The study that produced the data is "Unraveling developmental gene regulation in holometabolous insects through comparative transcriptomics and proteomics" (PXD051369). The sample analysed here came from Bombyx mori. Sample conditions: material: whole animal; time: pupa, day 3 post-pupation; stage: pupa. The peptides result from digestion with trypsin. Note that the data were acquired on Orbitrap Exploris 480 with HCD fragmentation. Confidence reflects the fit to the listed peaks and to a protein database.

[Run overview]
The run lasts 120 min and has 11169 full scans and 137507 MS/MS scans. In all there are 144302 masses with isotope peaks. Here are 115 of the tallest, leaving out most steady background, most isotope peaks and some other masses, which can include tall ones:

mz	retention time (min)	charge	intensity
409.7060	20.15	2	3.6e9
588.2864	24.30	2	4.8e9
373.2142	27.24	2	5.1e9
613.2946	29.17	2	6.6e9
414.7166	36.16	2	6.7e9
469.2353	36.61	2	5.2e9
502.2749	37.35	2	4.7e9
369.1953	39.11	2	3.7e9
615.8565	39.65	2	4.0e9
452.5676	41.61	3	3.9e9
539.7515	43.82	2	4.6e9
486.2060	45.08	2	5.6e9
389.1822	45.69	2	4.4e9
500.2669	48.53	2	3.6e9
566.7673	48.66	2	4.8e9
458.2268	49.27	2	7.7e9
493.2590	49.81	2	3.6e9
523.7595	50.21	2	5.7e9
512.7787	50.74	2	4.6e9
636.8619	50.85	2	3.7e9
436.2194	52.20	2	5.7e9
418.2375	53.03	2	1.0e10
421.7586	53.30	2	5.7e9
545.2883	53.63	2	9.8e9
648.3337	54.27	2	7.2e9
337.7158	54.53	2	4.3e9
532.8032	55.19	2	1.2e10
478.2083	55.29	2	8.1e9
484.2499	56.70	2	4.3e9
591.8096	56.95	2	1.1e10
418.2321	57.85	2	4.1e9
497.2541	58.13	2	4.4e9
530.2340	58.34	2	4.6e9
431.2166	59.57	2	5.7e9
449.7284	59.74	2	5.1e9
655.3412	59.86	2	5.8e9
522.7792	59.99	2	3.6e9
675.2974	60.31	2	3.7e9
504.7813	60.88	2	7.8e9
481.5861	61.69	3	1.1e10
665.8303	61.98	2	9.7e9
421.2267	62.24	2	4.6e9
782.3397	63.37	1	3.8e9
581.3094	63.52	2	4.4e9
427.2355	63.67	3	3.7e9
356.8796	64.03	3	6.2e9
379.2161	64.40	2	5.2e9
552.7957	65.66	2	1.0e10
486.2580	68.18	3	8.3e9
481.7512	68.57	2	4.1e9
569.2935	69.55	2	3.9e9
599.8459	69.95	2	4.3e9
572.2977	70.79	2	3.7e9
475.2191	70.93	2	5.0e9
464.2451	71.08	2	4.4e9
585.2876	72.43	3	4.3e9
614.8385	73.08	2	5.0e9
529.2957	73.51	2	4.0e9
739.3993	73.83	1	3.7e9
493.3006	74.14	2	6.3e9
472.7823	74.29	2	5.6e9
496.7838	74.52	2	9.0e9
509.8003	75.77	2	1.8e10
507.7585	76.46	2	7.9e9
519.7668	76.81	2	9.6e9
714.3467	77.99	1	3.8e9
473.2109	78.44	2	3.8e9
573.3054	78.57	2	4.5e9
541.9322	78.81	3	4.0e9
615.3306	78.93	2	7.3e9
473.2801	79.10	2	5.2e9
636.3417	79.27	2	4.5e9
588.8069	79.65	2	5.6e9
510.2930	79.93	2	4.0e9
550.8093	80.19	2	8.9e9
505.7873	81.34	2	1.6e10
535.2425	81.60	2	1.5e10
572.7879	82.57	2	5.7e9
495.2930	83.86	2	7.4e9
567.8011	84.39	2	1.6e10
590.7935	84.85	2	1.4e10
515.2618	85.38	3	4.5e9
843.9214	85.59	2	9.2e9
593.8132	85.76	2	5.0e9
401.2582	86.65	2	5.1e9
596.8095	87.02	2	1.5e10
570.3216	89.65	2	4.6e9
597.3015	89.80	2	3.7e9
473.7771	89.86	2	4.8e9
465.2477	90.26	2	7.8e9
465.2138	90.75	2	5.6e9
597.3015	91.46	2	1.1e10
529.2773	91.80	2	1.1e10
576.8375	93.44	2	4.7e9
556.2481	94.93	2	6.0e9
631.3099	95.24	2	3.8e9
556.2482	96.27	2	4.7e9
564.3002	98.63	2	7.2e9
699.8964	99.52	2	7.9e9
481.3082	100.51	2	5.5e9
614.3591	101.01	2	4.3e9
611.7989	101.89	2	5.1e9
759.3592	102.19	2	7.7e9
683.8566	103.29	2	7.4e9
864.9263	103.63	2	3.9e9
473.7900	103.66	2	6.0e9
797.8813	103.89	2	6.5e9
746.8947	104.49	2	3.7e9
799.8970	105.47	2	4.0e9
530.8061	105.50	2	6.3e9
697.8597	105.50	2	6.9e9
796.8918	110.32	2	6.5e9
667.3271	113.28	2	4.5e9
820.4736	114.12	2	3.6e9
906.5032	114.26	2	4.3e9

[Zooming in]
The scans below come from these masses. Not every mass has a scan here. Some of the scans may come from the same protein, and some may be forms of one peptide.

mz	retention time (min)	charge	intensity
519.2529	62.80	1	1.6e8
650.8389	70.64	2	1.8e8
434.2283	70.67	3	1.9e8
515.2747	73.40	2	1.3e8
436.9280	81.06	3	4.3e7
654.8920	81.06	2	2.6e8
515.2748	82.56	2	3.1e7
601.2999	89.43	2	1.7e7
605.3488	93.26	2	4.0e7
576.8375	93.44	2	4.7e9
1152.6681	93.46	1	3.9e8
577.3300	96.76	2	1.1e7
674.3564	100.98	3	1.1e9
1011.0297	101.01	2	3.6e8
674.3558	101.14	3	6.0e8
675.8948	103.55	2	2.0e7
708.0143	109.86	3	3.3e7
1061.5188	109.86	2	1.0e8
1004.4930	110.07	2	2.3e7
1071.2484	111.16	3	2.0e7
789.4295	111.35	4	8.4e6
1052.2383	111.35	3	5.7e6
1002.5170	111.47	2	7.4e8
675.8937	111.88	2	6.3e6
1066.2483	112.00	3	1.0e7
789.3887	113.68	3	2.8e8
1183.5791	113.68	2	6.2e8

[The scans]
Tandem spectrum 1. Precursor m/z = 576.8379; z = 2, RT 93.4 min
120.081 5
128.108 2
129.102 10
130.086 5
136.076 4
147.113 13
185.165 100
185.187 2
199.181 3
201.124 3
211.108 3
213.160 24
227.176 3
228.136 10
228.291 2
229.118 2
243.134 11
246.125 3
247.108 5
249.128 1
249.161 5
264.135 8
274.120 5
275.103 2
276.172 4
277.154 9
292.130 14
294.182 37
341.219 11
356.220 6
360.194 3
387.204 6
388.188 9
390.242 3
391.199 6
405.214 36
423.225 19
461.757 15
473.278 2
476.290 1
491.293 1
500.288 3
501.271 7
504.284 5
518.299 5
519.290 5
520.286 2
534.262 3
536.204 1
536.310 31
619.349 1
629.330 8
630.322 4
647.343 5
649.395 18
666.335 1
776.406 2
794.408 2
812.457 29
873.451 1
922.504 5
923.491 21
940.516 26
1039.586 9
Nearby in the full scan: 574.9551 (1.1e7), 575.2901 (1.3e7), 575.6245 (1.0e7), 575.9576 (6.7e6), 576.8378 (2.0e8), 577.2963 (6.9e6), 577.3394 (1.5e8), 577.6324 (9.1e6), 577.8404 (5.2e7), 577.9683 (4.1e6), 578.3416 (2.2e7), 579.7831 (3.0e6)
Likeliest peptide: IVQYIIEFK - firm, 99%
From: Arylphorin (100862800, G9I6Y1)
Labelled peaks: 120.081 [imm. F]; 129.102 [y(1)-H2O]; 130.086 [y(1)-NH3]; 136.076 [imm. Y]; 147.113 [y(1)]; 185.165 [a(2)]; 199.181 [internal II-CO]; 213.160 [b(2)]; 227.176 [internal II]; 228.136 [internal VQ]; 243.134 [internal IE]; 264.135 [internal QY-CO]; 276.172 [y(2)-H2O]; 277.154 [y(2)-NH3]; 292.130 [internal QY]; 294.182 [y(2)]; 341.219 [b(3)]; 356.220 [internal IIE]; 390.242 [internal YII]; 391.199 [internal VQY]; 405.214 [y(3)-H2O]; 423.225 [y(3)]; 461.757 [y(7)-H2O++]; 476.290 [a(4)]; 504.284 [b(4)]; 518.299 [y(4)-H2O]; 536.310 [y(4)]; 649.395 [y(5)]; 812.457 [y(6)]; 922.504 [y(7)-H2O]; 923.491 [y(7)-NH3]; 940.516 [y(7)]; 1039.586 [y(8)]

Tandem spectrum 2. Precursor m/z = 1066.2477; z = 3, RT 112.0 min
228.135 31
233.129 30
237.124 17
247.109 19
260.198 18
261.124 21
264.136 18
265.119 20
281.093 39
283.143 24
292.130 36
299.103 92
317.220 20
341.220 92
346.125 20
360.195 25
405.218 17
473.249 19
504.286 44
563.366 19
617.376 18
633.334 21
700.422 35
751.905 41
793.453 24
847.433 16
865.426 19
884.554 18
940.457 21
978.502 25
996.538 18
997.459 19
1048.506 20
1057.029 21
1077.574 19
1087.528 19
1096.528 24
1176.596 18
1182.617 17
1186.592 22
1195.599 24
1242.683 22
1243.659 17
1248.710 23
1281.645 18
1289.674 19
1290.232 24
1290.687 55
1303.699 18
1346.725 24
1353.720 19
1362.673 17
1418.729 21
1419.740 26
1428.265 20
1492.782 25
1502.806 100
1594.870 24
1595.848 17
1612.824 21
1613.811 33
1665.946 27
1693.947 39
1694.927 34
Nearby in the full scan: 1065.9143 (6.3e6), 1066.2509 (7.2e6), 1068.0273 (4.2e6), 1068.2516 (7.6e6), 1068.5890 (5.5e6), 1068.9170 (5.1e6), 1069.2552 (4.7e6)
Likeliest peptide: not identified

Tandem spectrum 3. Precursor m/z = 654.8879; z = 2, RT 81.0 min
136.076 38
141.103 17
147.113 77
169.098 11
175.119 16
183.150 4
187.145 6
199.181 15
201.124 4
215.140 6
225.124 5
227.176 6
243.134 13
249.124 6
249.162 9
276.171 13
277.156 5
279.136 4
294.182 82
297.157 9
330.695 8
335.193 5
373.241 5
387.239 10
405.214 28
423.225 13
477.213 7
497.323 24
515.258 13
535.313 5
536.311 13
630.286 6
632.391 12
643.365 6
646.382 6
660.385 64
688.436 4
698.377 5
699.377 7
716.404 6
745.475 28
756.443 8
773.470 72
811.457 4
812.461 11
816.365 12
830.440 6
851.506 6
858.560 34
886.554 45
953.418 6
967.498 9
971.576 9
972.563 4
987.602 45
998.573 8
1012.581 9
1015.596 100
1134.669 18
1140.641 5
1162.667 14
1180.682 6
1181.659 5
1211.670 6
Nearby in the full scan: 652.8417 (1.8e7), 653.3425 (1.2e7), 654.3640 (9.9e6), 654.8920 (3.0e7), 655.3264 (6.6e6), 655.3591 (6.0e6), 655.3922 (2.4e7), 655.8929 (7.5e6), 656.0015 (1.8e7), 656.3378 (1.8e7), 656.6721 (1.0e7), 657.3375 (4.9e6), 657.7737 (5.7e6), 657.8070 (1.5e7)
Against scan 1, this peptide measures about 156.10 Da heavier. Shared peaks include scan 1's y(1), y(2), y(3), y(4) and y(6). Moved by the same mass: scan 1's b(3) to 497.323 (b(4) here), b(4) to 660.385 (b(5) here).
Likeliest peptide: RIVQYIIEFK - firm, 99%
From: Arylphorin (100862800, G9I6Y1)
Labelled peaks: 136.076 [imm. Y]; 147.113 [y(1)]; 199.181 [internal II-CO]; 215.140 [internal IE-CO]; 225.124 [internal IE-H2O]; 227.176 [internal II]; 243.134 [internal IE]; 276.171 [y(2)-H2O]; 277.156 [y(2)-NH3]; 294.182 [y(2)]; 330.695 [b(5)++]; 387.239 [b(6)++]; 405.214 [y(3)-H2O]; 423.225 [y(3)]; 497.323 [b(4)]; 536.311 [y(4)]; 632.391 [a(5)]; 643.365 [b(5)-NH3]; 646.382 [precursor-NH3++]; 660.385 [b(5)]; 745.475 [a(6)]; 756.443 [b(6)-NH3]; 773.470 [b(6)]; 812.461 [y(6)]; 858.560 [a(7)]; 886.554 [b(7)]; 987.602 [a(8)]; 998.573 [b(8)-NH3]; 1015.596 [b(8)]; 1134.669 [y(9)-H2O]; 1162.667 [b(9)]

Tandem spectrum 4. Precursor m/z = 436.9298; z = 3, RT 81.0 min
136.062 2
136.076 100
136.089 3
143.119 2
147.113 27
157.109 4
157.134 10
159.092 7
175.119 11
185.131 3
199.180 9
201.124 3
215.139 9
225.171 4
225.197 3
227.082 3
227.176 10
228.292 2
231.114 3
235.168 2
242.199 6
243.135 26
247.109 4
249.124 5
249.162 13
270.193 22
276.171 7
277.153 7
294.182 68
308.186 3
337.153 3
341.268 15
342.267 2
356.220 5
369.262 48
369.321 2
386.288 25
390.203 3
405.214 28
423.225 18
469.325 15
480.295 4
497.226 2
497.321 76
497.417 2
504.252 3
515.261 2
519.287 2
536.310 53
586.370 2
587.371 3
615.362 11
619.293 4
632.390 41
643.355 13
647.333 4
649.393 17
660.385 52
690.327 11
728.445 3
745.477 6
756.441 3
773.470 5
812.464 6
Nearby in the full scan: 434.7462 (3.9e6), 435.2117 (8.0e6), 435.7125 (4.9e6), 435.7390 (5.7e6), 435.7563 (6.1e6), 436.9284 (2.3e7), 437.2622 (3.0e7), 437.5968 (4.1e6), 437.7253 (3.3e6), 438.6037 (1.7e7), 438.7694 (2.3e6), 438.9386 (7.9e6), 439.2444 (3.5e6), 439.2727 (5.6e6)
The same neutral mass as scan 3, in a different charge state and at about the same time. The peaks in common include scan 3's b(4), b(5), b(6), y(1), y(2), y(3), y(4) and y(6).
Likeliest peptide: RIVQYIIEFK - firm, 99%
From: Arylphorin (100862800, G9I6Y1)
Labelled peaks: 136.076 [imm. Y]; 147.113 [y(1)]; 199.180 [internal II-CO]; 215.139 [internal IE-CO]; 227.176 [internal II]; 242.199 [a(2)]; 243.135 [internal IE]; 249.162 [b(4)++]; 270.193 [b(2)]; 276.171 [y(2)-H2O]; 277.153 [y(2)-NH3]; 294.182 [y(2)]; 341.268 [a(3)]; 356.220 [internal IIE]; 369.262 [b(3)]; 390.203 [internal IEF]; 405.214 [y(3)-H2O]; 423.225 [y(3)]; 469.325 [a(4)]; 480.295 [b(4)-NH3]; 497.321 [b(4)]; 519.287 [y(4)-NH3]; 536.310 [y(4)]; 632.390 [a(5)]; 643.355 [b(5)-NH3]; 649.393 [y(5)]; 660.385 [b(5)]; 745.477 [a(6)]; 756.441 [b(6)-NH3]; 773.470 [b(6)]; 812.464 [y(6)]

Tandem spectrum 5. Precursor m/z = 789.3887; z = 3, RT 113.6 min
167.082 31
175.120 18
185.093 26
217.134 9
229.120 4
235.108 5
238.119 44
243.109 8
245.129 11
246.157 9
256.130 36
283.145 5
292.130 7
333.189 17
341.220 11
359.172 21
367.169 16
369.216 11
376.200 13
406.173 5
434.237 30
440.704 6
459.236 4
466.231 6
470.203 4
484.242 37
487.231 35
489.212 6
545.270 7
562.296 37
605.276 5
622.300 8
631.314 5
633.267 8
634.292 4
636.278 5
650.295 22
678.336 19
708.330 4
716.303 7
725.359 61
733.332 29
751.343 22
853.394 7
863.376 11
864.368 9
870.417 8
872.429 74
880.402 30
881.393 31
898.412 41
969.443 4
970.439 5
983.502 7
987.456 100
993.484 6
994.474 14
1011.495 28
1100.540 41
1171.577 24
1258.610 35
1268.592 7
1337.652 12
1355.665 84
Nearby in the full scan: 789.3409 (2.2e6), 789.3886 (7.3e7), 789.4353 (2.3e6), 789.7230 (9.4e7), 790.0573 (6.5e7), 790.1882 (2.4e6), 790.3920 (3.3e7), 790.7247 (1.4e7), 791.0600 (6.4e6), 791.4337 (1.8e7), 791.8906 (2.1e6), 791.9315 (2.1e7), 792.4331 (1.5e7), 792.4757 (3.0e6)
Likeliest peptide: PFNQYTFIPSALDFYQTSAR - firm, 99%
From: Arylphorin (100862800, G9I6Y1)
Labelled peaks: 167.082 [internal PS-H2O]; 175.120 [y(1)]; 185.093 [internal PS]; 217.134 [a(2)]; 229.120 [internal LD]; 238.119 [internal PSA-H2O]; 243.109 [internal NQ]; 245.129 [b(2)]; 246.157 [y(2)]; 256.130 [internal PSA]; 292.130 [internal QY]; 333.189 [y(3)]; 359.172 [b(3)]; 369.216 [internal IPSA]; 406.173 [internal NQY]; 434.237 [y(4)]; 459.236 [a(4)]; 470.203 [b(4)-NH3]; 484.242 [internal PSALD]; 487.231 [b(4)]; 545.270 [y(5)-NH3]; 562.296 [y(5)]; 622.300 [a(5)]; 631.314 [internal PSALDF]; 633.267 [b(5)-NH3]; 650.295 [b(5)]; 678.336 [y(12)++]; 708.330 [y(6)-NH3]; 725.359 [y(6)]; 733.332 [b(6)-H2O]; 751.343 [b(6)]; 870.417 [a(7)]; 872.429 [y(7)]; 880.402 [b(7)-H2O]; 881.393 [b(7)-NH3]; 898.412 [b(7)]; 969.443 [y(8)-H2O]; 970.439 [y(8)-H2O iso1]; 983.502 [a(8)]; 987.456 [y(8)]; 993.484 [b(8)-H2O]; 994.474 [b(8)-NH3]; 1011.495 [b(8)]; 1100.540 [y(9)]; 1171.577 [y(10)]; 1258.610 [y(11)]; 1337.652 [y(12)-H2O]; 1355.665 [y(12)]

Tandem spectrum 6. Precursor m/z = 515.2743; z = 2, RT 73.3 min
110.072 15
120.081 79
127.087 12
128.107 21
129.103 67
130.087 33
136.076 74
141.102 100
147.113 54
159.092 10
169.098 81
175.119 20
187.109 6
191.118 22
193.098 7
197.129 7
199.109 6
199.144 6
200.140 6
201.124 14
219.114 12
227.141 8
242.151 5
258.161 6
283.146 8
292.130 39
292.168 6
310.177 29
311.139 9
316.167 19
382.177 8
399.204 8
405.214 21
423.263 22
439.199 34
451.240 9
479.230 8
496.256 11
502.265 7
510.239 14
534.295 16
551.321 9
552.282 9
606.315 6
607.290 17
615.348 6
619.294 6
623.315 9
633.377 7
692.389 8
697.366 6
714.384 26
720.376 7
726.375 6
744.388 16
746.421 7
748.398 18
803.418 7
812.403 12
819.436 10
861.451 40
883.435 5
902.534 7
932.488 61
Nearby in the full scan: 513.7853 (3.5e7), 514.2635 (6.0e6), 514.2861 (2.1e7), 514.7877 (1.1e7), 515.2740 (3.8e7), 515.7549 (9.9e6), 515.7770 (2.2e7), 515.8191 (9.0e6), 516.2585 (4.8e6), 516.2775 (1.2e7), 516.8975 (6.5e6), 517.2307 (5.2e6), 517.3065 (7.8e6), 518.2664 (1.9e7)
Likeliest peptide: PAFYQLYK - firm, 99%
From: Arylphorin (100862800, G9I6Y1)
Labelled peaks: 120.081 [imm. F]; 129.103 [y(1)-H2O]; 130.087 [y(1)-NH3]; 136.076 [imm. Y]; 141.102 [a(2)]; 147.113 [y(1)]; 169.098 [b(2)]; 191.118 [internal AF-CO]; 219.114 [internal AF]; 242.151 [internal QL]; 283.146 [internal FY-CO]; 292.130 [internal YQ]; 292.168 [y(2)-H2O]; 310.177 [y(2)]; 311.139 [internal FY]; 316.167 [b(3)]; 382.177 [internal AFY]; 405.214 [internal YQL]; 423.263 [y(3)]; 439.199 [internal FYQ]; 479.230 [b(4)]; 510.239 [internal AFYQ]; 534.295 [y(4)-NH3]; 551.321 [y(4)]; 552.282 [internal FYQL]; 607.290 [b(5)]; 697.366 [y(5)-NH3]; 714.384 [y(5)]; 720.376 [b(6)]; 861.451 [y(6)]; 883.435 [b(7)]; 932.488 [y(7)]

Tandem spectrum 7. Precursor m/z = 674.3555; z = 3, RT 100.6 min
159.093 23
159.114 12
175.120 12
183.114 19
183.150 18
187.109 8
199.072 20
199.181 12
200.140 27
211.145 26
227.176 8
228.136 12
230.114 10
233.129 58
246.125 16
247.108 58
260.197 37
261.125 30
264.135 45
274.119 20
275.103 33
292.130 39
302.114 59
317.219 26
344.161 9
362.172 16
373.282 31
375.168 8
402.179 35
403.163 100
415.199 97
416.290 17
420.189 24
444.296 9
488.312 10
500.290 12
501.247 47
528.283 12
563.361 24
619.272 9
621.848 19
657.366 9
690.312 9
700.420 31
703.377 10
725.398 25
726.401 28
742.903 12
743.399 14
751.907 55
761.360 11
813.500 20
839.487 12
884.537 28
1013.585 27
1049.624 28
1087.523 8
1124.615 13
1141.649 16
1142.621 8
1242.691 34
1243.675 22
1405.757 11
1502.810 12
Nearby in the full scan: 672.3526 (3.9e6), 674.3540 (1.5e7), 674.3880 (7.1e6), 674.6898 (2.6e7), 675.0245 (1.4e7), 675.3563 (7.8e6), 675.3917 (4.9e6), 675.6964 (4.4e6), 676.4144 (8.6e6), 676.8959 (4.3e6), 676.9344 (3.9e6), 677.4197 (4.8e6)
Likeliest peptide: QYQVPYTQEALHFVGLK - firm, 99%
From: Arylphorin (100862800, G9I6Y1)
Labelled peaks: 159.114 [y(3)++]; 200.140 [internal QV-CO]; 228.136 [internal QV]; 230.114 [internal TQ]; 233.129 [internal PY-CO]; 260.197 [y(2)]; 261.125 [internal PY]; 264.135 [a(2)]; 274.119 [b(2)-H2O]; 275.103 [b(2)-NH3]; 292.130 [b(2)]; 317.219 [y(3)]; 344.161 [internal PYT-H2O]; 362.172 [internal PYT]; 402.179 [b(3)-H2O]; 403.163 [b(3)-NH3]; 416.290 [y(4)]; 420.189 [b(3)]; 501.247 [b(4)-H2O]; 563.361 [y(5)]; 619.272 [internal PYTQE]; 621.848 [y(11)++]; 690.312 [internal PYTQEA]; 700.420 [y(6)]; 703.377 [y(12)++]; 742.903 [y(13)-H2O++]; 743.399 [y(13)-NH3++]; 751.907 [y(13)++]; 761.360 [b(6)-H2O]; 813.500 [y(7)]; 884.537 [y(8)]; 1013.585 [y(9)]; 1124.615 [y(10)-NH3]; 1141.649 [y(10)]; 1242.691 [y(11)]; 1405.757 [y(12)]; 1502.810 [y(13)]

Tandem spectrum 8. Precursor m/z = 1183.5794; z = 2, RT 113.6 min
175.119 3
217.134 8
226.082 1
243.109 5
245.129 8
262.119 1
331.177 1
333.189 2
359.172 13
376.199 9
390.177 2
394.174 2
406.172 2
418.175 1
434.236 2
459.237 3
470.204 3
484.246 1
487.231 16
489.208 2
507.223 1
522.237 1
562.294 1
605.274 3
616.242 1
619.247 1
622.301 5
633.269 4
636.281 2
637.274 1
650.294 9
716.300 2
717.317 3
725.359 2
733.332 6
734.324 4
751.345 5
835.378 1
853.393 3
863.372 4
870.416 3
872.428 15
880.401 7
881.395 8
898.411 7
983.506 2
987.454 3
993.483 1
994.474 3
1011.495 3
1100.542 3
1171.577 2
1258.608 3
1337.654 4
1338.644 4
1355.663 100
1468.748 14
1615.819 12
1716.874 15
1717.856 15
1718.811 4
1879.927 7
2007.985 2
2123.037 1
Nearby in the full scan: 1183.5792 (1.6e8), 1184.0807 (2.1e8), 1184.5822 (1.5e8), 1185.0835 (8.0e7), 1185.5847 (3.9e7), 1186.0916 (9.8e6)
The same neutral mass as scan 5, at another charge and at about the same time. The peaks in common include that scan's y(5), y(6), y(7), y(8), y(9), y(10), y(11) and y(12).
Likeliest peptide: PFNQYTFIPSALDFYQTSAR - firm, 99%
From: Arylphorin (100862800, G9I6Y1)
Labelled peaks: 175.119 [y(1)]; 217.134 [a(2)]; 243.109 [internal NQ]; 245.129 [b(2)]; 262.119 [internal FN]; 331.177 [a(3)]; 333.189 [y(3)]; 359.172 [b(3)]; 390.177 [internal FNQ]; 406.172 [internal NQY]; 434.236 [y(4)]; 459.237 [a(4)]; 470.204 [b(4)-NH3]; 487.231 [b(4)]; 507.223 [internal NQYT]; 562.294 [y(5)]; 622.301 [a(5)]; 633.269 [b(5)-NH3]; 650.294 [b(5)]; 725.359 [y(6)]; 733.332 [b(6)-H2O]; 751.345 [b(6)]; 870.416 [a(7)]; 872.428 [y(7)]; 880.401 [b(7)-H2O]; 898.411 [b(7)]; 983.506 [a(8)]; 987.454 [y(8)]; 993.483 [b(8)-H2O]; 994.474 [b(8)-NH3]; 1011.495 [b(8)]; 1100.542 [y(9)]; 1171.577 [y(10)]; 1258.608 [y(11)]; 1337.654 [y(12)-H2O]; 1338.644 [y(12)-NH3]; 1355.663 [y(12)]; 1468.748 [y(13)]; 1615.819 [y(14)]; 1716.874 [y(15)]; 1879.927 [y(16)]; 2007.985 [y(17)]

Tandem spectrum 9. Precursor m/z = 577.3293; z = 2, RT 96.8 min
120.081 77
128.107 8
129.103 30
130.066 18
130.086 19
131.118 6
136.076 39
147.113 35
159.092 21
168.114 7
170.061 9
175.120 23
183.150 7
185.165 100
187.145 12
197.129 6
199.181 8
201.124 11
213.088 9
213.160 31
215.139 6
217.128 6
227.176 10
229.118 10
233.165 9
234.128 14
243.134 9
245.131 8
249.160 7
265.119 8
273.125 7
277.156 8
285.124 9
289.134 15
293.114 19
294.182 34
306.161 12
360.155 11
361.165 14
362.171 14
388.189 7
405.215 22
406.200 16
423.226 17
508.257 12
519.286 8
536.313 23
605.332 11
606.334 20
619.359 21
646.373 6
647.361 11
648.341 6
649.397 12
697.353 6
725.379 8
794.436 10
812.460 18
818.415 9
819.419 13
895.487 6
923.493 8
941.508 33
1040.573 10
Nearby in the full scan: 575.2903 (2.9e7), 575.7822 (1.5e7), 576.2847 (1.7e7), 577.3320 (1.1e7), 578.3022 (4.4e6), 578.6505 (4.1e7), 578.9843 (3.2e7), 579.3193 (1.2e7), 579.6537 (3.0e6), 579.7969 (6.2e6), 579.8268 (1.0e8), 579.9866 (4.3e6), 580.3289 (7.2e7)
Relative to scan 1, this peptide measures about 0.98 Da heavier. Shared peaks include that scan's b(2), y(1), y(2), y(3), y(4), y(5) and y(6). Moved by the same mass: that scan's y(7) to 941.508, y(8) to 1040.573.
Likeliest peptide: IVQ[+0.9840]YIIEFK - firm, 99%
From: Arylphorin (100862800, G9I6Y1)
Labelled peaks: 120.081 [imm. F]; 129.103 [y(1)-H2O]; 130.086 [y(1)-NH3]; 136.076 [imm. Y]; 147.113 [y(1)]; 185.165 [a(2)]; 199.181 [internal II-CO]; 201.124 [internal VQ[+0.9840]-CO]; 213.160 [b(2)]; 215.139 [internal IE-CO]; 227.176 [internal II]; 229.118 [internal VQ[+0.9840]]; 243.134 [internal IE]; 265.119 [internal Q[+0.9840]Y-CO]; 277.156 [y(2)-NH3]; 293.114 [internal Q[+0.9840]Y]; 294.182 [y(2)]; 405.215 [y(3)-H2O]; 406.200 [y(3)-NH3]; 423.226 [y(3)]; 519.286 [y(4)-NH3]; 536.313 [y(4)]; 649.397 [y(5)]; 812.460 [y(6)]; 923.493 [y(7)-H2O]; 941.508 [y(7)]; 1040.573 [y(8)]

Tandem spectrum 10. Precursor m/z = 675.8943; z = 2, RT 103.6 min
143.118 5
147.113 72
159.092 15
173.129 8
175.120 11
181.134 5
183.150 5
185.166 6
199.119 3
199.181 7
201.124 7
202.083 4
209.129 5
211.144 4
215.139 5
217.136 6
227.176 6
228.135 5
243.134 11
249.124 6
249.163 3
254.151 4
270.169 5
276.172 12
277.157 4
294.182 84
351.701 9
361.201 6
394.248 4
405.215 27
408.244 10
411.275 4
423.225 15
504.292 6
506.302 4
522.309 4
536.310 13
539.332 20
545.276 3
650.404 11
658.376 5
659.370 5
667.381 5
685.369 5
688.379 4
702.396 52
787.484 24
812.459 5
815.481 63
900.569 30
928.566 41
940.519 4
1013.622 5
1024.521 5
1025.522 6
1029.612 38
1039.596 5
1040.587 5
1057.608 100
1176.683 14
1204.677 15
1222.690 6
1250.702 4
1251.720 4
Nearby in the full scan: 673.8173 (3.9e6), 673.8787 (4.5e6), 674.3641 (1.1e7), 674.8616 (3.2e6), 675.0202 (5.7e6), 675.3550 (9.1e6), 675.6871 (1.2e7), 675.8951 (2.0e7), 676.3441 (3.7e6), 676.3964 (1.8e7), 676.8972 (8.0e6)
Against scan 4, the neutral mass is about 42.01 Da heavier. Shared peaks include scan 4's y(1), y(2), y(3), y(4) and y(6). Moved by the same mass: scan 4's b(3) to 411.275, b(4) to 539.332, b(5) to 702.396, b(6) to 815.481.
Likeliest peptide: [+42.0106]-RIVQYIIEFK - good, 85%
From: Arylphorin (100862800, G9I6Y1)
Labelled peaks: 147.113 [y(1)]; 199.119 [b(1)]; 199.181 [internal II-CO]; 215.139 [internal IE-CO]; 227.176 [internal II]; 228.135 [internal VQ]; 243.134 [internal IE]; 276.172 [y(2)-H2O]; 277.157 [y(2)-NH3]; 294.182 [y(2)]; 351.701 [b(5)++]; 394.248 [b(3)-NH3]; 405.215 [y(3)-H2O]; 408.244 [b(6)++]; 411.275 [b(3)]; 423.225 [y(3)]; 522.309 [b(4)-NH3]; 536.310 [y(4)]; 539.332 [b(4)]; 667.381 [precursor-NH3++]; 685.369 [b(5)-NH3]; 702.396 [b(5)]; 787.484 [a(6)]; 812.459 [y(6)]; 815.481 [b(6)]; 900.569 [a(7)]; 928.566 [b(7)]; 940.519 [y(7)]; 1029.612 [a(8)]; 1039.596 [y(8)]; 1040.587 [b(8)-NH3]; 1057.608 [b(8)]; 1176.683 [a(9)]; 1204.677 [b(9)]

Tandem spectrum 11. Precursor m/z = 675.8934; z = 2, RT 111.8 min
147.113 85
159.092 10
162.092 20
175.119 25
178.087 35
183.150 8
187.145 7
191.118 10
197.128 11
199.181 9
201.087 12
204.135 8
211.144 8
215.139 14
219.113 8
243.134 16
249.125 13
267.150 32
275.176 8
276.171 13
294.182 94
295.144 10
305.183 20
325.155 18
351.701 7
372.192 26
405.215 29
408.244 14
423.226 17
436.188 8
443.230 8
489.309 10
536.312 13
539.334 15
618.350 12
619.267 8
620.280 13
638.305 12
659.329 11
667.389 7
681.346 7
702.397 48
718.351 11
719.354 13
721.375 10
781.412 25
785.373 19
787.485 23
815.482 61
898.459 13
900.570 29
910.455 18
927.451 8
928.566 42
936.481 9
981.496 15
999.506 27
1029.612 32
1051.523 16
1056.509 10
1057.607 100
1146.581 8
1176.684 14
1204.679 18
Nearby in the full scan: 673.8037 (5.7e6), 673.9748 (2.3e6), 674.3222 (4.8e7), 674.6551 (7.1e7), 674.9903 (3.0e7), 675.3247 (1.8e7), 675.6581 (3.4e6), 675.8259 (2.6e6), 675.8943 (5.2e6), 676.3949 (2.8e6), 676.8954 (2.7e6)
The same precursor as scan 10, but 8 min later. Shared peaks include scan 10's b(6)++, b(7), b(8), b(9), y(1), y(2), y(3) and y(4).
Likeliest peptide: [+42.0106]-RIVQYIIEFK - tentative, 55%
From: Arylphorin (100862800, G9I6Y1), if the peptide is right
Labelled peaks: 147.113 [y(1)]; 215.139 [internal IE-CO]; 243.134 [internal IE]; 276.171 [y(2)-H2O]; 294.182 [y(2)]; 351.701 [b(5)++]; 405.215 [y(3)-H2O]; 408.244 [b(6)++]; 423.226 [y(3)]; 536.312 [y(4)]; 539.334 [b(4)]; 667.389 [precursor-NH3++]; 702.397 [b(5)]; 787.485 [a(6)]; 815.482 [b(6)]; 900.570 [a(7)]; 928.566 [b(7)]; 1029.612 [a(8)]; 1057.607 [b(8)]; 1176.684 [a(9)]; 1204.679 [b(9)]

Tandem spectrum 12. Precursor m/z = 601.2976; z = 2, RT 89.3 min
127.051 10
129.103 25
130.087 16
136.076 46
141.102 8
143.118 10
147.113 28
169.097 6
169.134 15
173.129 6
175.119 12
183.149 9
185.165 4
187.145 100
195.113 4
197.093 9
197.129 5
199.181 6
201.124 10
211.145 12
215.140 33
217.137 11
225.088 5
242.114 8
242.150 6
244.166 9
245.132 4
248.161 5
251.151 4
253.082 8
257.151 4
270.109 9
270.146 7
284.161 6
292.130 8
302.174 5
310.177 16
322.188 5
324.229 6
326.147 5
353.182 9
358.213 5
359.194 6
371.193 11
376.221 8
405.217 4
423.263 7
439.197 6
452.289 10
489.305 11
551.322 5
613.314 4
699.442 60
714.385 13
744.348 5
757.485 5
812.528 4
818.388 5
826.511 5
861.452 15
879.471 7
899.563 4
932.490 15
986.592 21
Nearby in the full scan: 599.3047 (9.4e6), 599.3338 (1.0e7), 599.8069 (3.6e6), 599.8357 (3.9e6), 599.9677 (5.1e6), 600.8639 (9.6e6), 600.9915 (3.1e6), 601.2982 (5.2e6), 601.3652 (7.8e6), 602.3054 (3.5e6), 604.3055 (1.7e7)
Likeliest peptide: [+57.0215]-DPAFYQLYK - tentative, 45% or D[+57.0215]PAFYQLYK - speculative, 25%
The site of the modification is ambiguous.
From: Arylphorin (100862800, G9I6Y1), if the peptide is right
Labelled peaks for the leading candidate: 129.103 [y(1)-H2O]; 130.087 [y(1)-NH3]; 136.076 [imm. Y]; 147.113 [y(1)]; 242.114 [a(2)]; 270.109 [b(2)]; 310.177 [y(2)]; 405.217 [internal YQL]; 423.263 [y(3)]; 439.197 [internal FYQ]; 551.322 [y(4)]; 714.385 [y(5)]; 861.452 [y(6)]; 932.490 [y(7)]

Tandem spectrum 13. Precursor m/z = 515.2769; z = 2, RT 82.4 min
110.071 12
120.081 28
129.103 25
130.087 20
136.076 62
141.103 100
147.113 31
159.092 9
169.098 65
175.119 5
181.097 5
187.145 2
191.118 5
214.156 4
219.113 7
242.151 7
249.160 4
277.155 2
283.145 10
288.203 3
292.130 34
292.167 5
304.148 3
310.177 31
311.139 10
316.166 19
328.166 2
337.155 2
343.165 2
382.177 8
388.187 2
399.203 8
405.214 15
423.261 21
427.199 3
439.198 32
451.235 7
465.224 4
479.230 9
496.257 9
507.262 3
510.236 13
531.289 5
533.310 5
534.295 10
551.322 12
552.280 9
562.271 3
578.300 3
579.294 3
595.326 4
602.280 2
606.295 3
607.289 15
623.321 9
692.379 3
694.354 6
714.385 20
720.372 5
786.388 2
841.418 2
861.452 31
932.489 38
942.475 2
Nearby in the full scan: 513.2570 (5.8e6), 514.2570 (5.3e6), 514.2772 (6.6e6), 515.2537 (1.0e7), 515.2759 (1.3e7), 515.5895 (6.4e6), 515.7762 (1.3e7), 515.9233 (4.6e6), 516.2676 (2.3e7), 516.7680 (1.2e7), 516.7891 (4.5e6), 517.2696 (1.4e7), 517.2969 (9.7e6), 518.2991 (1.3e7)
Same precursor as scan 6, but 9 min later. Shared peaks include that scan's b(6), y(1), y(2), y(3), y(4), y(5), y(6) and y(7).
Likeliest peptide: PAFYQLYK - firm, 99%
From: Arylphorin (100862800, G9I6Y1)
Labelled peaks: 120.081 [imm. F]; 129.103 [y(1)-H2O]; 130.087 [y(1)-NH3]; 136.076 [imm. Y]; 141.103 [a(2)]; 147.113 [y(1)]; 169.098 [b(2)]; 191.118 [internal AF-CO]; 214.156 [internal QL-CO]; 219.113 [internal AF]; 242.151 [internal QL]; 249.160 [internal LY-CO]; 277.155 [internal LY]; 283.145 [internal FY-CO]; 292.130 [internal YQ]; 292.167 [y(2)-H2O]; 310.177 [y(2)]; 311.139 [internal FY]; 316.166 [b(3)]; 382.177 [internal AFY]; 405.214 [internal YQL]; 423.261 [y(3)]; 439.198 [internal FYQ]; 451.235 [a(4)]; 479.230 [b(4)]; 510.236 [internal AFYQ]; 533.310 [y(4)-H2O]; 534.295 [y(4)-NH3]; 551.322 [y(4)]; 552.280 [internal FYQL]; 579.294 [a(5)]; 607.289 [b(5)]; 692.379 [a(6)]; 714.385 [y(5)]; 720.372 [b(6)]; 861.452 [y(6)]; 932.489 [y(7)]

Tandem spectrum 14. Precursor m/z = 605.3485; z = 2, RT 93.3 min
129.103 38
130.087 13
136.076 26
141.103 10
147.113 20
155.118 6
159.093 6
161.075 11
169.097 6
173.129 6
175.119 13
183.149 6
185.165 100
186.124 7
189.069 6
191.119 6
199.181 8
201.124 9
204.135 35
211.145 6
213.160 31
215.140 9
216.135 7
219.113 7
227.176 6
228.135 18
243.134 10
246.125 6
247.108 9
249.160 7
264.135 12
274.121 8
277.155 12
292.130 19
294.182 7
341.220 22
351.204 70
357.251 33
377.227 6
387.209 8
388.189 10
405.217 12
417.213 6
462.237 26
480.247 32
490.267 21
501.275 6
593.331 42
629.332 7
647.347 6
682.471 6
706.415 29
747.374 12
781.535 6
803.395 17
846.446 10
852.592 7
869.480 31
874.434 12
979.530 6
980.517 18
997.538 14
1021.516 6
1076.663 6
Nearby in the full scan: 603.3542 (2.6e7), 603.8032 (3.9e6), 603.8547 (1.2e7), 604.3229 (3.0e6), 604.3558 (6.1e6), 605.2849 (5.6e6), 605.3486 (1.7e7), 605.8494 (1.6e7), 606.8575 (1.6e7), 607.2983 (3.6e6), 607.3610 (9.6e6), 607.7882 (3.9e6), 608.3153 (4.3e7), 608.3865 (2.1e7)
Against scan 1, this peptide measures about 57.02 Da heavier. Recurring here: that scan's b(2), b(3), y(1) and y(2). Moved by the same mass: scan 1's y(3) to 480.247, y(4) to 593.331, y(5) to 706.415, y(6) to 869.480, y(7) to 997.538.
Likeliest peptide: IVQYIIE[+57.0215]FK - fair, 70%
From: Arylphorin (100862800, G9I6Y1), if the peptide is right
Labelled peaks: 129.103 [y(1)-H2O]; 130.087 [y(1)-NH3]; 136.076 [imm. Y]; 147.113 [y(1)]; 185.165 [a(2)]; 199.181 [internal II-CO]; 213.160 [b(2)]; 227.176 [internal II]; 228.135 [internal VQ]; 264.135 [internal QY-CO]; 277.155 [y(2)-NH3]; 292.130 [internal QY]; 294.182 [y(2)]; 341.220 [b(3)]; 405.217 [internal QYI]; 462.237 [y(3)-H2O]; 480.247 [y(3)]; 490.267 [y(7)-H2O++]; 593.331 [y(4)]; 706.415 [y(5)]; 869.480 [y(6)]; 979.530 [y(7)-H2O]; 980.517 [y(7)-NH3]; 997.538 [y(7)]

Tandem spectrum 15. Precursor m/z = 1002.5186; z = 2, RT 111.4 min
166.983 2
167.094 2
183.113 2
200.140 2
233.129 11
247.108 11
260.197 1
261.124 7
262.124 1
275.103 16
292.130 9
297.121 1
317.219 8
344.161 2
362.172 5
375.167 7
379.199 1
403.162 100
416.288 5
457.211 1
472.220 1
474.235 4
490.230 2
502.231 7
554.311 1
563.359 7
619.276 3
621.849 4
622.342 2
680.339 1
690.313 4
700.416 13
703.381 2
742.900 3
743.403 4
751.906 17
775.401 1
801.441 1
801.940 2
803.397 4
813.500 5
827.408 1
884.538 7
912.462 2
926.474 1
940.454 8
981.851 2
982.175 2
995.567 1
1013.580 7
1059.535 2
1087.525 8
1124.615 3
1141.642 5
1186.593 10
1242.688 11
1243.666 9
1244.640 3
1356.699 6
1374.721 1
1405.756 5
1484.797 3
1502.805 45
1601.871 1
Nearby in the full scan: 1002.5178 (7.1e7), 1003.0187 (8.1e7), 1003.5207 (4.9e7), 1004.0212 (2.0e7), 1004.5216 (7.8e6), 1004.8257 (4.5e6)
Against scan 7, this peptide measures about 17.02 Da lighter. Shared peaks include that scan's y(9), y(10), y(11), y(11)++, y(12), y(12)++, y(13) and y(13)++. Shifted by that mass: that scan's b(2) to 275.103, b(3) to 403.162.
Likeliest peptide: [-17.0265]-QYQVPYTQEALHFVGLK - firm, 99%
From: Arylphorin (100862800, G9I6Y1)
Labelled peaks: 233.129 [internal PY-CO]; 247.108 [a(2)]; 260.197 [y(2)]; 261.124 [internal PY]; 275.103 [b(2)]; 292.130 [internal YQ]; 317.219 [y(3)]; 344.161 [internal PYT-H2O]; 362.172 [internal PYT]; 375.167 [a(3)]; 403.162 [b(3)]; 416.288 [y(4)]; 474.235 [a(4)]; 490.230 [internal PYTQ]; 502.231 [b(4)]; 563.359 [y(5)]; 619.276 [internal PYTQE]; 621.849 [y(11)++]; 690.313 [internal PYTQEA]; 700.416 [y(6)]; 703.381 [y(12)++]; 742.900 [y(13)-H2O++]; 743.403 [y(13)-H2O++ iso1]; 751.906 [y(13)++]; 801.441 [y(14)++]; 801.940 [y(14)++ iso1]; 813.500 [y(7)]; 884.538 [y(8)]; 995.567 [y(9)-H2O]; 1013.580 [y(9)]; 1124.615 [y(10)-NH3]; 1141.642 [y(10)]; 1242.688 [y(11)]; 1405.756 [y(12)]; 1484.797 [y(13)-H2O]; 1502.805 [y(13)]; 1601.871 [y(14)]

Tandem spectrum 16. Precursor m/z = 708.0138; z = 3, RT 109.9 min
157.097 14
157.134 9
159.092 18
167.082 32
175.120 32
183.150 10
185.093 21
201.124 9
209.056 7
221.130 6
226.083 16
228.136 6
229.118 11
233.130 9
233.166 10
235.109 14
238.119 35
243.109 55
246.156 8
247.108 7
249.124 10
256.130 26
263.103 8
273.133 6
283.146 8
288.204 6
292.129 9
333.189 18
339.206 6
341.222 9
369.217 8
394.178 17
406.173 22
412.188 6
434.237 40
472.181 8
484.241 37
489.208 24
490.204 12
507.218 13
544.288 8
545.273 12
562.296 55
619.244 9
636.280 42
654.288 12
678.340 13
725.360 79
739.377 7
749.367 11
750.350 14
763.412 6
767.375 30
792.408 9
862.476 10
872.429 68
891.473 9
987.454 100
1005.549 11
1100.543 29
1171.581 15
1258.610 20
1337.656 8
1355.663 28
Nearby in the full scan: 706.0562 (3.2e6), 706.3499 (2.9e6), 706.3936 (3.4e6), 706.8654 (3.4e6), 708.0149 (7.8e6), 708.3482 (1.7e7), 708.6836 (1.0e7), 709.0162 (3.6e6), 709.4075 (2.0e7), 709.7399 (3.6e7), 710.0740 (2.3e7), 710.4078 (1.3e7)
Compared with scan 8, this peptide measures about 244.12 Da lighter. The peaks in common include scan 8's y(5), y(6), y(7), y(8), y(9), y(10), y(11) and y(12). Moved by the same mass: that scan's b(4) to 243.109 (b(2) here), b(5) to 406.173 (b(3) here), b(6) to 507.218 (b(4) here), b(7) to 654.288 (b(5) here), b(8) to 767.375 (b(6) here).
Likeliest peptide: NQYTFIPSALDFYQTSAR - firm, 99%
From: Arylphorin (100862800, G9I6Y1)
Labelled peaks: 157.097 [internal PS-CO]; 167.082 [internal PS-H2O]; 175.120 [y(1)]; 185.093 [internal PS]; 201.124 [internal LD-CO]; 221.130 [internal TF-CO]; 226.083 [b(2)-NH3]; 229.118 [internal LD]; 235.109 [internal DF-CO]; 238.119 [internal PSA-H2O]; 243.109 [b(2)]; 246.156 [y(2)]; 249.124 [internal TF]; 256.130 [internal PSA]; 263.103 [internal DF]; 292.129 [internal QY]; 333.189 [y(3)]; 369.217 [internal IPSA]; 394.178 [internal YTF-H2O]; 406.173 [b(3)]; 412.188 [internal YTF]; 434.237 [y(4)]; 484.241 [internal PSALD]; 489.208 [b(4)-H2O]; 507.218 [b(4)]; 544.288 [y(5)-H2O]; 545.273 [y(5)-NH3]; 562.296 [y(5)]; 636.280 [b(5)-H2O]; 654.288 [b(5)]; 678.340 [y(12)++]; 725.360 [y(6)]; 739.377 [a(6)]; 749.367 [b(6)-H2O]; 750.350 [b(6)-NH3]; 767.375 [b(6)]; 872.429 [y(7)]; 987.454 [y(8)]; 1100.543 [y(9)]; 1171.581 [y(10)]; 1258.610 [y(11)]; 1337.656 [y(12)-H2O]; 1355.663 [y(12)]

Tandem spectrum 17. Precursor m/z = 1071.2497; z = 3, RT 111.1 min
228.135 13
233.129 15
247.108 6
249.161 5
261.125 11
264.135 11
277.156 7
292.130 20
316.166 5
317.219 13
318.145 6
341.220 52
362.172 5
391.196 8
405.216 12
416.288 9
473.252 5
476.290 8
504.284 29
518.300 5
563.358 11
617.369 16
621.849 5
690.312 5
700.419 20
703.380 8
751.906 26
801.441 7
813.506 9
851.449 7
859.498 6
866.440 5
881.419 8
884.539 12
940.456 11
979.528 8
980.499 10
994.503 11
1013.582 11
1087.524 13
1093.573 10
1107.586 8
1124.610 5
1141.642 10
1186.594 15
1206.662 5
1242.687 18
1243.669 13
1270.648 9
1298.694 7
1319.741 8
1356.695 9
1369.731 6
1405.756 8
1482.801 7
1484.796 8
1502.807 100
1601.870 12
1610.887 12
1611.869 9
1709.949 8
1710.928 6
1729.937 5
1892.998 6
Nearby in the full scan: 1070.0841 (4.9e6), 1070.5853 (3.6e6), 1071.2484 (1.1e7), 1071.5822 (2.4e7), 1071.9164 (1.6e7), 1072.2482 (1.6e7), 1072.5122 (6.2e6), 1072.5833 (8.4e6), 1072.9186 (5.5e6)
Relative to scan 7, this peptide measures about 1190.68 Da heavier. Shared peaks include that scan's y(9), y(10), y(11), y(11)++, y(12), y(12)++, y(13) and y(13)++. Moved by the same mass: scan 7's b(2) to 1482.801 (b(11) here).
Likeliest peptide: IVQYIIEFK[+57.0215]QYQVPYTQEALHFVGLK - fair, 70%
From: Arylphorin (100862800, G9I6Y1), if the peptide is right
Labelled peaks: 228.135 [internal VQ]; 233.129 [internal PY-CO]; 249.161 [internal YI-CO]; 261.125 [internal PY]; 264.135 [internal QY-CO]; 277.156 [internal YI]; 292.130 [internal QY]; 317.219 [y(3)]; 341.220 [b(3)]; 362.172 [internal PYT]; 405.216 [internal QYI]; 416.288 [y(4)]; 476.290 [a(4)]; 504.284 [b(4)]; 518.300 [internal QYII]; 563.358 [y(5)]; 617.369 [b(5)]; 621.849 [y(11)++]; 690.312 [internal PYTQEA]; 700.419 [y(6)]; 703.380 [y(12)++]; 751.906 [y(13)++]; 801.441 [y(14)++]; 813.506 [y(7)]; 859.498 [b(7)]; 884.539 [y(8)]; 1013.582 [y(9)]; 1124.610 [y(10)-NH3]; 1141.642 [y(10)]; 1242.687 [y(11)]; 1319.741 [b(10)]; 1405.756 [y(12)]; 1482.801 [b(11)]; 1484.796 [y(13)-H2O]; 1502.807 [y(13)]; 1601.870 [y(14)]; 1729.937 [y(15)]; 1892.998 [y(16)]

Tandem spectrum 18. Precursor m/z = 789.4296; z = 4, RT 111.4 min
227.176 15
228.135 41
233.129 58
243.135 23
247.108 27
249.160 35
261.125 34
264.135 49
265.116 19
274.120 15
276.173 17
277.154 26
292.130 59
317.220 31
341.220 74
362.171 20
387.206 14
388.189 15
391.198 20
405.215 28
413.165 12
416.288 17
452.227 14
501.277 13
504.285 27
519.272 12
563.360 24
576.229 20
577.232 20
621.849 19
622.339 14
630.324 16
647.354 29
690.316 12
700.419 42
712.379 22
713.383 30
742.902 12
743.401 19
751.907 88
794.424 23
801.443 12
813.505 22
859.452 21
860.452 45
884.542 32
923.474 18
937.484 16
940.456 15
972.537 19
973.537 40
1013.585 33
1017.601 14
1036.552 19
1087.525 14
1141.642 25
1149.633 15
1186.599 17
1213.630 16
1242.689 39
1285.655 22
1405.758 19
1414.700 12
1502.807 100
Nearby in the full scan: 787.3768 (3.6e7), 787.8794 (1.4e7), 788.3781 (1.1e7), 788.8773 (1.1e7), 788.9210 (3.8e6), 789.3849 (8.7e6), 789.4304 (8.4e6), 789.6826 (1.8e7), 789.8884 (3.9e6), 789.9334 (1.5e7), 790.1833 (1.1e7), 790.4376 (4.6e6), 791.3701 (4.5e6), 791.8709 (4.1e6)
Relative to scan 7, this peptide measures about 1133.64 Da heavier. Recurring here: that scan's y(8), y(9), y(10), y(11), y(11)++, y(12), y(13) and y(13)++.
Likeliest peptide: IVQYIIEFKQYQVPYTQEALHFVGLK - firm, 99%
From: Arylphorin (100862800, G9I6Y1)
Labelled peaks: 317.220 [y(3)]; 341.220 [b(3)]; 362.171 [internal PYT]; 391.198 [internal VQY]; 405.215 [internal QYI]; 416.288 [y(4)]; 504.285 [b(4)]; 563.360 [y(5)]; 621.849 [y(11)++]; 690.316 [internal PYTQEA]; 700.419 [y(6)]; 742.902 [y(13)-H2O++]; 743.401 [y(13)-NH3++]; 751.907 [y(13)++]; 801.443 [y(14)++]; 813.505 [y(7)]; 884.542 [y(8)]; 1013.585 [y(9)]; 1141.642 [y(10)]; 1242.689 [y(11)]; 1405.758 [y(12)]; 1502.807 [y(13)]

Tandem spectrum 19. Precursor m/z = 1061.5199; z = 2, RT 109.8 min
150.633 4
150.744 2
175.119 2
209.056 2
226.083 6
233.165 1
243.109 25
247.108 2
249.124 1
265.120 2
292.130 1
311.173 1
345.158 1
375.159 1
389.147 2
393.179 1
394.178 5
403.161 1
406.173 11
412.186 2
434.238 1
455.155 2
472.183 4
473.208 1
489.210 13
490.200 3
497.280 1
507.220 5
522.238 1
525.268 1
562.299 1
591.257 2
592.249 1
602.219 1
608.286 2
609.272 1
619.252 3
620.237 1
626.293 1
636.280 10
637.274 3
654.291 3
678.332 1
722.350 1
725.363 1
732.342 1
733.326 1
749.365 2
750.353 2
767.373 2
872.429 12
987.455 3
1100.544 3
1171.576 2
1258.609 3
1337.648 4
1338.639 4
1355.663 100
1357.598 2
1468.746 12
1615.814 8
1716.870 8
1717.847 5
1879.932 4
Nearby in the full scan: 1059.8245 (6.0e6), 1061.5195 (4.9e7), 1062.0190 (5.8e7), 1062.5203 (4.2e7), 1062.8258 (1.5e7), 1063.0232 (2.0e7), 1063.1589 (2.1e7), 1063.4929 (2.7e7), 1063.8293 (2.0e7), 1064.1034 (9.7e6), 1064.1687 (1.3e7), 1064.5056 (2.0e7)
The same neutral mass as scan 16, at another charge and at about the same time. The peaks in common include scan 16's y(6), y(7), y(8), y(9), y(10), y(11), y(12) and y(12)++.
Likeliest peptide: NQYTFIPSALDFYQTSAR - firm, 99%
From: Arylphorin (100862800, G9I6Y1)
Labelled peaks: 175.119 [y(1)]; 226.083 [b(2)-NH3]; 243.109 [b(2)]; 247.108 [internal YT-H2O]; 249.124 [internal TF]; 265.120 [internal YT]; 292.130 [internal QY]; 389.147 [b(3)-NH3]; 393.179 [internal QYT]; 394.178 [internal YTF-H2O]; 406.173 [b(3)]; 412.186 [internal YTF]; 434.238 [y(4)]; 489.210 [b(4)-H2O]; 490.200 [b(4)-NH3]; 507.220 [b(4)]; 525.268 [internal YTFI]; 562.299 [y(5)]; 626.293 [a(5)]; 636.280 [b(5)-H2O]; 654.291 [b(5)]; 678.332 [y(12)++]; 725.363 [y(6)]; 749.365 [b(6)-H2O]; 750.353 [b(6)-NH3]; 767.373 [b(6)]; 872.429 [y(7)]; 987.455 [y(8)]; 1100.544 [y(9)]; 1171.576 [y(10)]; 1258.609 [y(11)]; 1337.648 [y(12)-H2O]; 1338.639 [y(12)-NH3]; 1355.663 [y(12)]; 1468.746 [y(13)]; 1615.814 [y(14)]; 1716.870 [y(15)]; 1879.932 [y(16)]

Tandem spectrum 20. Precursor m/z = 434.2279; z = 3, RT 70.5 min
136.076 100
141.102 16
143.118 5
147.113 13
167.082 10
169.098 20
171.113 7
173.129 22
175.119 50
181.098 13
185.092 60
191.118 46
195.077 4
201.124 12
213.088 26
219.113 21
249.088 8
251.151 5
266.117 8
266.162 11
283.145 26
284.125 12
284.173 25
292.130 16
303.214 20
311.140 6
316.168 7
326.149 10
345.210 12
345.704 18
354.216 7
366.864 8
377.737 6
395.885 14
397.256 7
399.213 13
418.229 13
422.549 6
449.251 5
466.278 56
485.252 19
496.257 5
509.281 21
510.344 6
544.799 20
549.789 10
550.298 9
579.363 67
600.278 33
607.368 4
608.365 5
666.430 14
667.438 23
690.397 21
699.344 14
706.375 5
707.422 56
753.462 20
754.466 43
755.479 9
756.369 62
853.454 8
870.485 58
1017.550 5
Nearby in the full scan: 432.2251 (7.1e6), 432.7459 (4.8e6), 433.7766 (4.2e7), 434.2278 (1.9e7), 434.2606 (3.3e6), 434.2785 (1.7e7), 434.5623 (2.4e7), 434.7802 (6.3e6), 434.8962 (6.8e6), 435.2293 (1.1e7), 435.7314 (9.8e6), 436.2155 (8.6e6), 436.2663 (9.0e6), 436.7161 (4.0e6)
Likeliest peptide: DPAFYQLYKR - firm, 99%
From: Arylphorin (100862800, G9I6Y1)
Labelled peaks: 136.076 [imm. Y]; 141.102 [internal PA-CO]; 169.098 [internal PA]; 175.119 [y(1)]; 185.092 [a(2)]; 191.118 [internal AF-CO]; 195.077 [b(2)-H2O]; 213.088 [b(2)]; 219.113 [internal AF]; 266.117 [b(3)-H2O]; 283.145 [internal FY-CO]; 284.125 [b(3)]; 292.130 [internal YQ]; 303.214 [y(2)]; 311.140 [internal FY]; 316.168 [internal PAF]; 345.704 [y(5)-NH3++]; 354.216 [y(5)++]; 395.885 [y(9)+++]; 449.251 [y(3)-NH3]; 466.278 [y(3)]; 509.281 [y(7)++]; 544.799 [y(8)++]; 579.363 [y(4)]; 690.397 [y(5)-NH3]; 707.422 [y(5)]; 853.454 [y(6)-NH3]; 870.485 [y(6)]; 1017.550 [y(7)]

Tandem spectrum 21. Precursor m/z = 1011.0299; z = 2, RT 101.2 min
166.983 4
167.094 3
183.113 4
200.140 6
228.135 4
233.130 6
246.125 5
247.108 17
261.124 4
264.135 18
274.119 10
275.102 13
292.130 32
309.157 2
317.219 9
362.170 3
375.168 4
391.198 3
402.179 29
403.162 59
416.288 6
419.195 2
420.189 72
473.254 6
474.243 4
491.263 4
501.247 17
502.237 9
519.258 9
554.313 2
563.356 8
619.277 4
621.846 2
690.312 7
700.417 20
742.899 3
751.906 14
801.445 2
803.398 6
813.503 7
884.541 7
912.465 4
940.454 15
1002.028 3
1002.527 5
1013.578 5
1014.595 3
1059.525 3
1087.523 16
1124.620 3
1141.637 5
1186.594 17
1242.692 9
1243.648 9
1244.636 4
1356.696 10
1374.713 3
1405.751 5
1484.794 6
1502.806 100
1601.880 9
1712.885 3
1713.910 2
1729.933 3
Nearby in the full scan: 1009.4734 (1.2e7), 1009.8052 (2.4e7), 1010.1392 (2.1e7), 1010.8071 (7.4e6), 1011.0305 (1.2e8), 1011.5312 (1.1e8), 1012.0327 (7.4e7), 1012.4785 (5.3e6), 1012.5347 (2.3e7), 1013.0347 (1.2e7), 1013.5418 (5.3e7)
The same neutral mass as scan 7, in a different charge state. Recurring here: scan 7's y(8), y(9), y(10), y(11), y(11)++, y(12), y(13) and y(13)++.
Likeliest peptide: QYQVPYTQEALHFVGLK - firm, 99%
From: Arylphorin (100862800, G9I6Y1)
Labelled peaks: 200.140 [internal QV-CO]; 228.135 [internal QV]; 233.130 [internal PY-CO]; 261.124 [internal PY]; 264.135 [a(2)]; 274.119 [b(2)-H2O]; 275.102 [b(2)-NH3]; 292.130 [b(2)]; 317.219 [y(3)]; 362.170 [internal PYT]; 391.198 [internal YQV]; 402.179 [b(3)-H2O]; 403.162 [b(3)-NH3]; 416.288 [y(4)]; 420.189 [b(3)]; 491.263 [a(4)]; 501.247 [b(4)-H2O]; 502.237 [b(4)-NH3]; 519.258 [b(4)]; 563.356 [y(5)]; 619.277 [internal PYTQE]; 621.846 [y(11)++]; 690.312 [internal PYTQEA]; 700.417 [y(6)]; 742.899 [y(13)-H2O++]; 751.906 [y(13)++]; 801.445 [y(14)++]; 803.398 [b(13)++]; 813.503 [y(7)]; 884.541 [y(8)]; 1002.028 [precursor-H2O++]; 1002.527 [precursor-NH3++]; 1013.578 [y(9)]; 1124.620 [y(10)-NH3]; 1141.637 [y(10)]; 1242.692 [y(11)]; 1405.751 [y(12)]; 1484.794 [y(13)-H2O]; 1502.806 [y(13)]; 1601.880 [y(14)]; 1729.933 [y(15)]

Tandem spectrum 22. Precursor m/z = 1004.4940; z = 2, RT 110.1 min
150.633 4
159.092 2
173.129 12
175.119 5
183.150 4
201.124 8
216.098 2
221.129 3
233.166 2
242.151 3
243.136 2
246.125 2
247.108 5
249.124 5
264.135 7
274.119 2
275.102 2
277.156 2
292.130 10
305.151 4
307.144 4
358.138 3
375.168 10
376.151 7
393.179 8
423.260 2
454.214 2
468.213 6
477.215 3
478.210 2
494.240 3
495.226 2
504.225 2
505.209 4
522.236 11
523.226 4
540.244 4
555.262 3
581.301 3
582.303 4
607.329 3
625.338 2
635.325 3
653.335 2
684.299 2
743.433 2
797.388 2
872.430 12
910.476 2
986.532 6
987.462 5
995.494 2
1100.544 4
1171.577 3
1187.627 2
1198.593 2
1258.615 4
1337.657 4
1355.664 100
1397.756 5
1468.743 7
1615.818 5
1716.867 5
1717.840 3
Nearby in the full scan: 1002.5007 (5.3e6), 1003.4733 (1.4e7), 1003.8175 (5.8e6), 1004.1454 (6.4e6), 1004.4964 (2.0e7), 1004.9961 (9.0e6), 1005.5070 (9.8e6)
Compared with scan 16, this peptide measures about 114.05 Da lighter. Shared peaks include scan 16's y(1), y(7), y(8), y(9), y(10), y(11) and y(12). Shifted by that mass: that scan's b(3) to 292.130 (b(2) here), b(4) to 393.179 (b(3) here), b(5) to 540.244 (b(4) here), b(6) to 653.335 (b(5) here).
Likeliest peptide: QYTFIPSALDFYQTSAR - firm, 99%
From: Arylphorin (100862800, G9I6Y1)
Labelled peaks: 175.119 [y(1)]; 221.129 [internal TF-CO]; 249.124 [internal TF]; 264.135 [a(2)]; 274.119 [b(2)-H2O]; 275.102 [b(2)-NH3]; 292.130 [b(2)]; 375.168 [b(3)-H2O]; 376.151 [b(3)-NH3]; 393.179 [b(3)]; 522.236 [b(4)-H2O]; 523.226 [b(4)-NH3]; 540.244 [b(4)]; 625.338 [a(5)]; 635.325 [b(5)-H2O]; 653.335 [b(5)]; 872.430 [y(7)]; 987.462 [y(8)]; 995.494 [precursor-H2O++]; 1100.544 [y(9)]; 1171.577 [y(10)]; 1258.615 [y(11)]; 1337.657 [y(12)-H2O]; 1355.664 [y(12)]; 1468.743 [y(13)]; 1615.818 [y(14)]; 1716.867 [y(15)]

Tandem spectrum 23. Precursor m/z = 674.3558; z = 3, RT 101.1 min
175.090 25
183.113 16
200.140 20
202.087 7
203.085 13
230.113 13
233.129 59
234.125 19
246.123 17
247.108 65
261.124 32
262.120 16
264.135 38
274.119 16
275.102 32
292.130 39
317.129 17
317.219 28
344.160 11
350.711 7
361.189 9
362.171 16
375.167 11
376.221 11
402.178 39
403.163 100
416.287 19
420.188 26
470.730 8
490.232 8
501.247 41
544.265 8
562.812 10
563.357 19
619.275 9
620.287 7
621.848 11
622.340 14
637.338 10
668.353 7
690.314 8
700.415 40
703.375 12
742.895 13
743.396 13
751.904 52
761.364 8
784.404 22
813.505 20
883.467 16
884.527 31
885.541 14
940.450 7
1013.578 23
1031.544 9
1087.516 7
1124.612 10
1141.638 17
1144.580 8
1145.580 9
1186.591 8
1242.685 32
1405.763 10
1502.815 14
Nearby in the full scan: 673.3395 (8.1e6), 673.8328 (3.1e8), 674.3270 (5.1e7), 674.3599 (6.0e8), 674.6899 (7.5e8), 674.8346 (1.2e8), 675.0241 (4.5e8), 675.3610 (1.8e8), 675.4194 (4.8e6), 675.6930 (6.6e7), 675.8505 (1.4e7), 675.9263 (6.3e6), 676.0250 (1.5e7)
Same neutral mass as scan 21, at another charge and at about the same time. The peaks in common include that scan's y(6), y(7), y(9), y(10), y(11), y(11)++, y(13) and y(13)++.
Likeliest peptide: QYQVPYTQEALHFVGLK - firm, 99%
From: Arylphorin (100862800, G9I6Y1)
Labelled peaks: 230.113 [internal TQ]; 233.129 [internal PY-CO]; 261.124 [internal PY]; 264.135 [a(2)]; 274.119 [b(2)-H2O]; 275.102 [b(2)-NH3]; 292.130 [b(2)]; 317.219 [y(3)]; 344.160 [internal PYT-H2O]; 350.711 [y(6)++]; 362.171 [internal PYT]; 402.178 [b(3)-H2O]; 403.163 [b(3)-NH3]; 416.287 [y(4)]; 420.188 [b(3)]; 490.232 [internal PYTQ]; 501.247 [b(4)-H2O]; 562.812 [y(10)-NH3++]; 563.357 [y(5)]; 619.275 [internal PYTQE]; 621.848 [y(11)++]; 668.353 [precursor-H2O+++]; 690.314 [internal PYTQEA]; 700.415 [y(6)]; 703.375 [y(12)++]; 742.895 [y(13)-H2O++]; 743.396 [y(13)-NH3++]; 751.904 [y(13)++]; 761.364 [b(6)-H2O]; 813.505 [y(7)]; 1013.578 [y(9)]; 1124.612 [y(10)-NH3]; 1141.638 [y(10)]; 1242.685 [y(11)]; 1502.815 [y(13)]
Likely interfering peptide: AMNFVFNFTQK, 2+, precursor 673.83. Ions: 203.085 [b(2)]; 317.129 [b(3)]; 376.221 [y(3)]; 784.404 [y(6)]; 883.467 [y(7)]; 1144.580 [y(9)]

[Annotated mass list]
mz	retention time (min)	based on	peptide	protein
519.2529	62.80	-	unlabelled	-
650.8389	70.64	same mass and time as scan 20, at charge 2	DPAFYQLYKR	Arylphorin (G9I6Y1)
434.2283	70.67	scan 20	DPAFYQLYKR	Arylphorin (G9I6Y1)
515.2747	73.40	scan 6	PAFYQLYK	Arylphorin (G9I6Y1)
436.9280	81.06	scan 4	RIVQYIIEFK	Arylphorin (G9I6Y1)
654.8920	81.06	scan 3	RIVQYIIEFK	Arylphorin (G9I6Y1)
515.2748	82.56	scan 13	PAFYQLYK	Arylphorin (G9I6Y1)
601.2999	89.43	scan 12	[+57.0215]-DPAFYQLYK (only a guess)	Arylphorin (G9I6Y1), if the peptide is right
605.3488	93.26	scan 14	IVQYIIE[+57.0215]FK (uncertain)	Arylphorin (G9I6Y1), if the peptide is right
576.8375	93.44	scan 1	IVQYIIEFK	Arylphorin (G9I6Y1)
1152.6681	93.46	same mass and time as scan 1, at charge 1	IVQYIIEFK	Arylphorin (G9I6Y1)
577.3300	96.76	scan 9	IVQ[+0.9840]YIIEFK	Arylphorin (G9I6Y1)
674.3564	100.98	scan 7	QYQVPYTQEALHFVGLK	Arylphorin (G9I6Y1)
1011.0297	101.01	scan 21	QYQVPYTQEALHFVGLK	Arylphorin (G9I6Y1)
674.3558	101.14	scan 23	QYQVPYTQEALHFVGLK	Arylphorin (G9I6Y1)
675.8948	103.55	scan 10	[+42.0106]-RIVQYIIEFK	Arylphorin (G9I6Y1)
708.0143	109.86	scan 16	NQYTFIPSALDFYQTSAR	Arylphorin (G9I6Y1)
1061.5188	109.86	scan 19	NQYTFIPSALDFYQTSAR	Arylphorin (G9I6Y1)
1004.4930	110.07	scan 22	QYTFIPSALDFYQTSAR	Arylphorin (G9I6Y1)
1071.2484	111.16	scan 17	IVQYIIEFK[+57.0215]QYQVPYTQEALHFVGLK (uncertain)	Arylphorin (G9I6Y1), if the peptide is right
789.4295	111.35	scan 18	IVQYIIEFKQYQVPYTQEALHFVGLK	Arylphorin (G9I6Y1)
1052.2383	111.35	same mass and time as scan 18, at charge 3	IVQYIIEFKQYQVPYTQEALHFVGLK	Arylphorin (G9I6Y1)
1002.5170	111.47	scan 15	[-17.0265]-QYQVPYTQEALHFVGLK	Arylphorin (G9I6Y1)
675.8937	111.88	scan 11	[+42.0106]-RIVQYIIEFK (uncertain)	Arylphorin (G9I6Y1), if the peptide is right
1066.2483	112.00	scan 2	unlabelled	-
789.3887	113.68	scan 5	PFNQYTFIPSALDFYQTSAR	Arylphorin (G9I6Y1)
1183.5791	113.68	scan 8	PFNQYTFIPSALDFYQTSAR	Arylphorin (G9I6Y1)

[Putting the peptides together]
- Scans 1, 3, 4, 5, 6, 7, 8, 9, 10, 13, 15, 16, 18, 19, 20, 21, 22 and 23: 9 peptides of Arylphorin (100862800, G9I6Y1). These scans cover residues 401-456 of its 696 residues. Scans 11, 12, 14 and 17 may belong here too.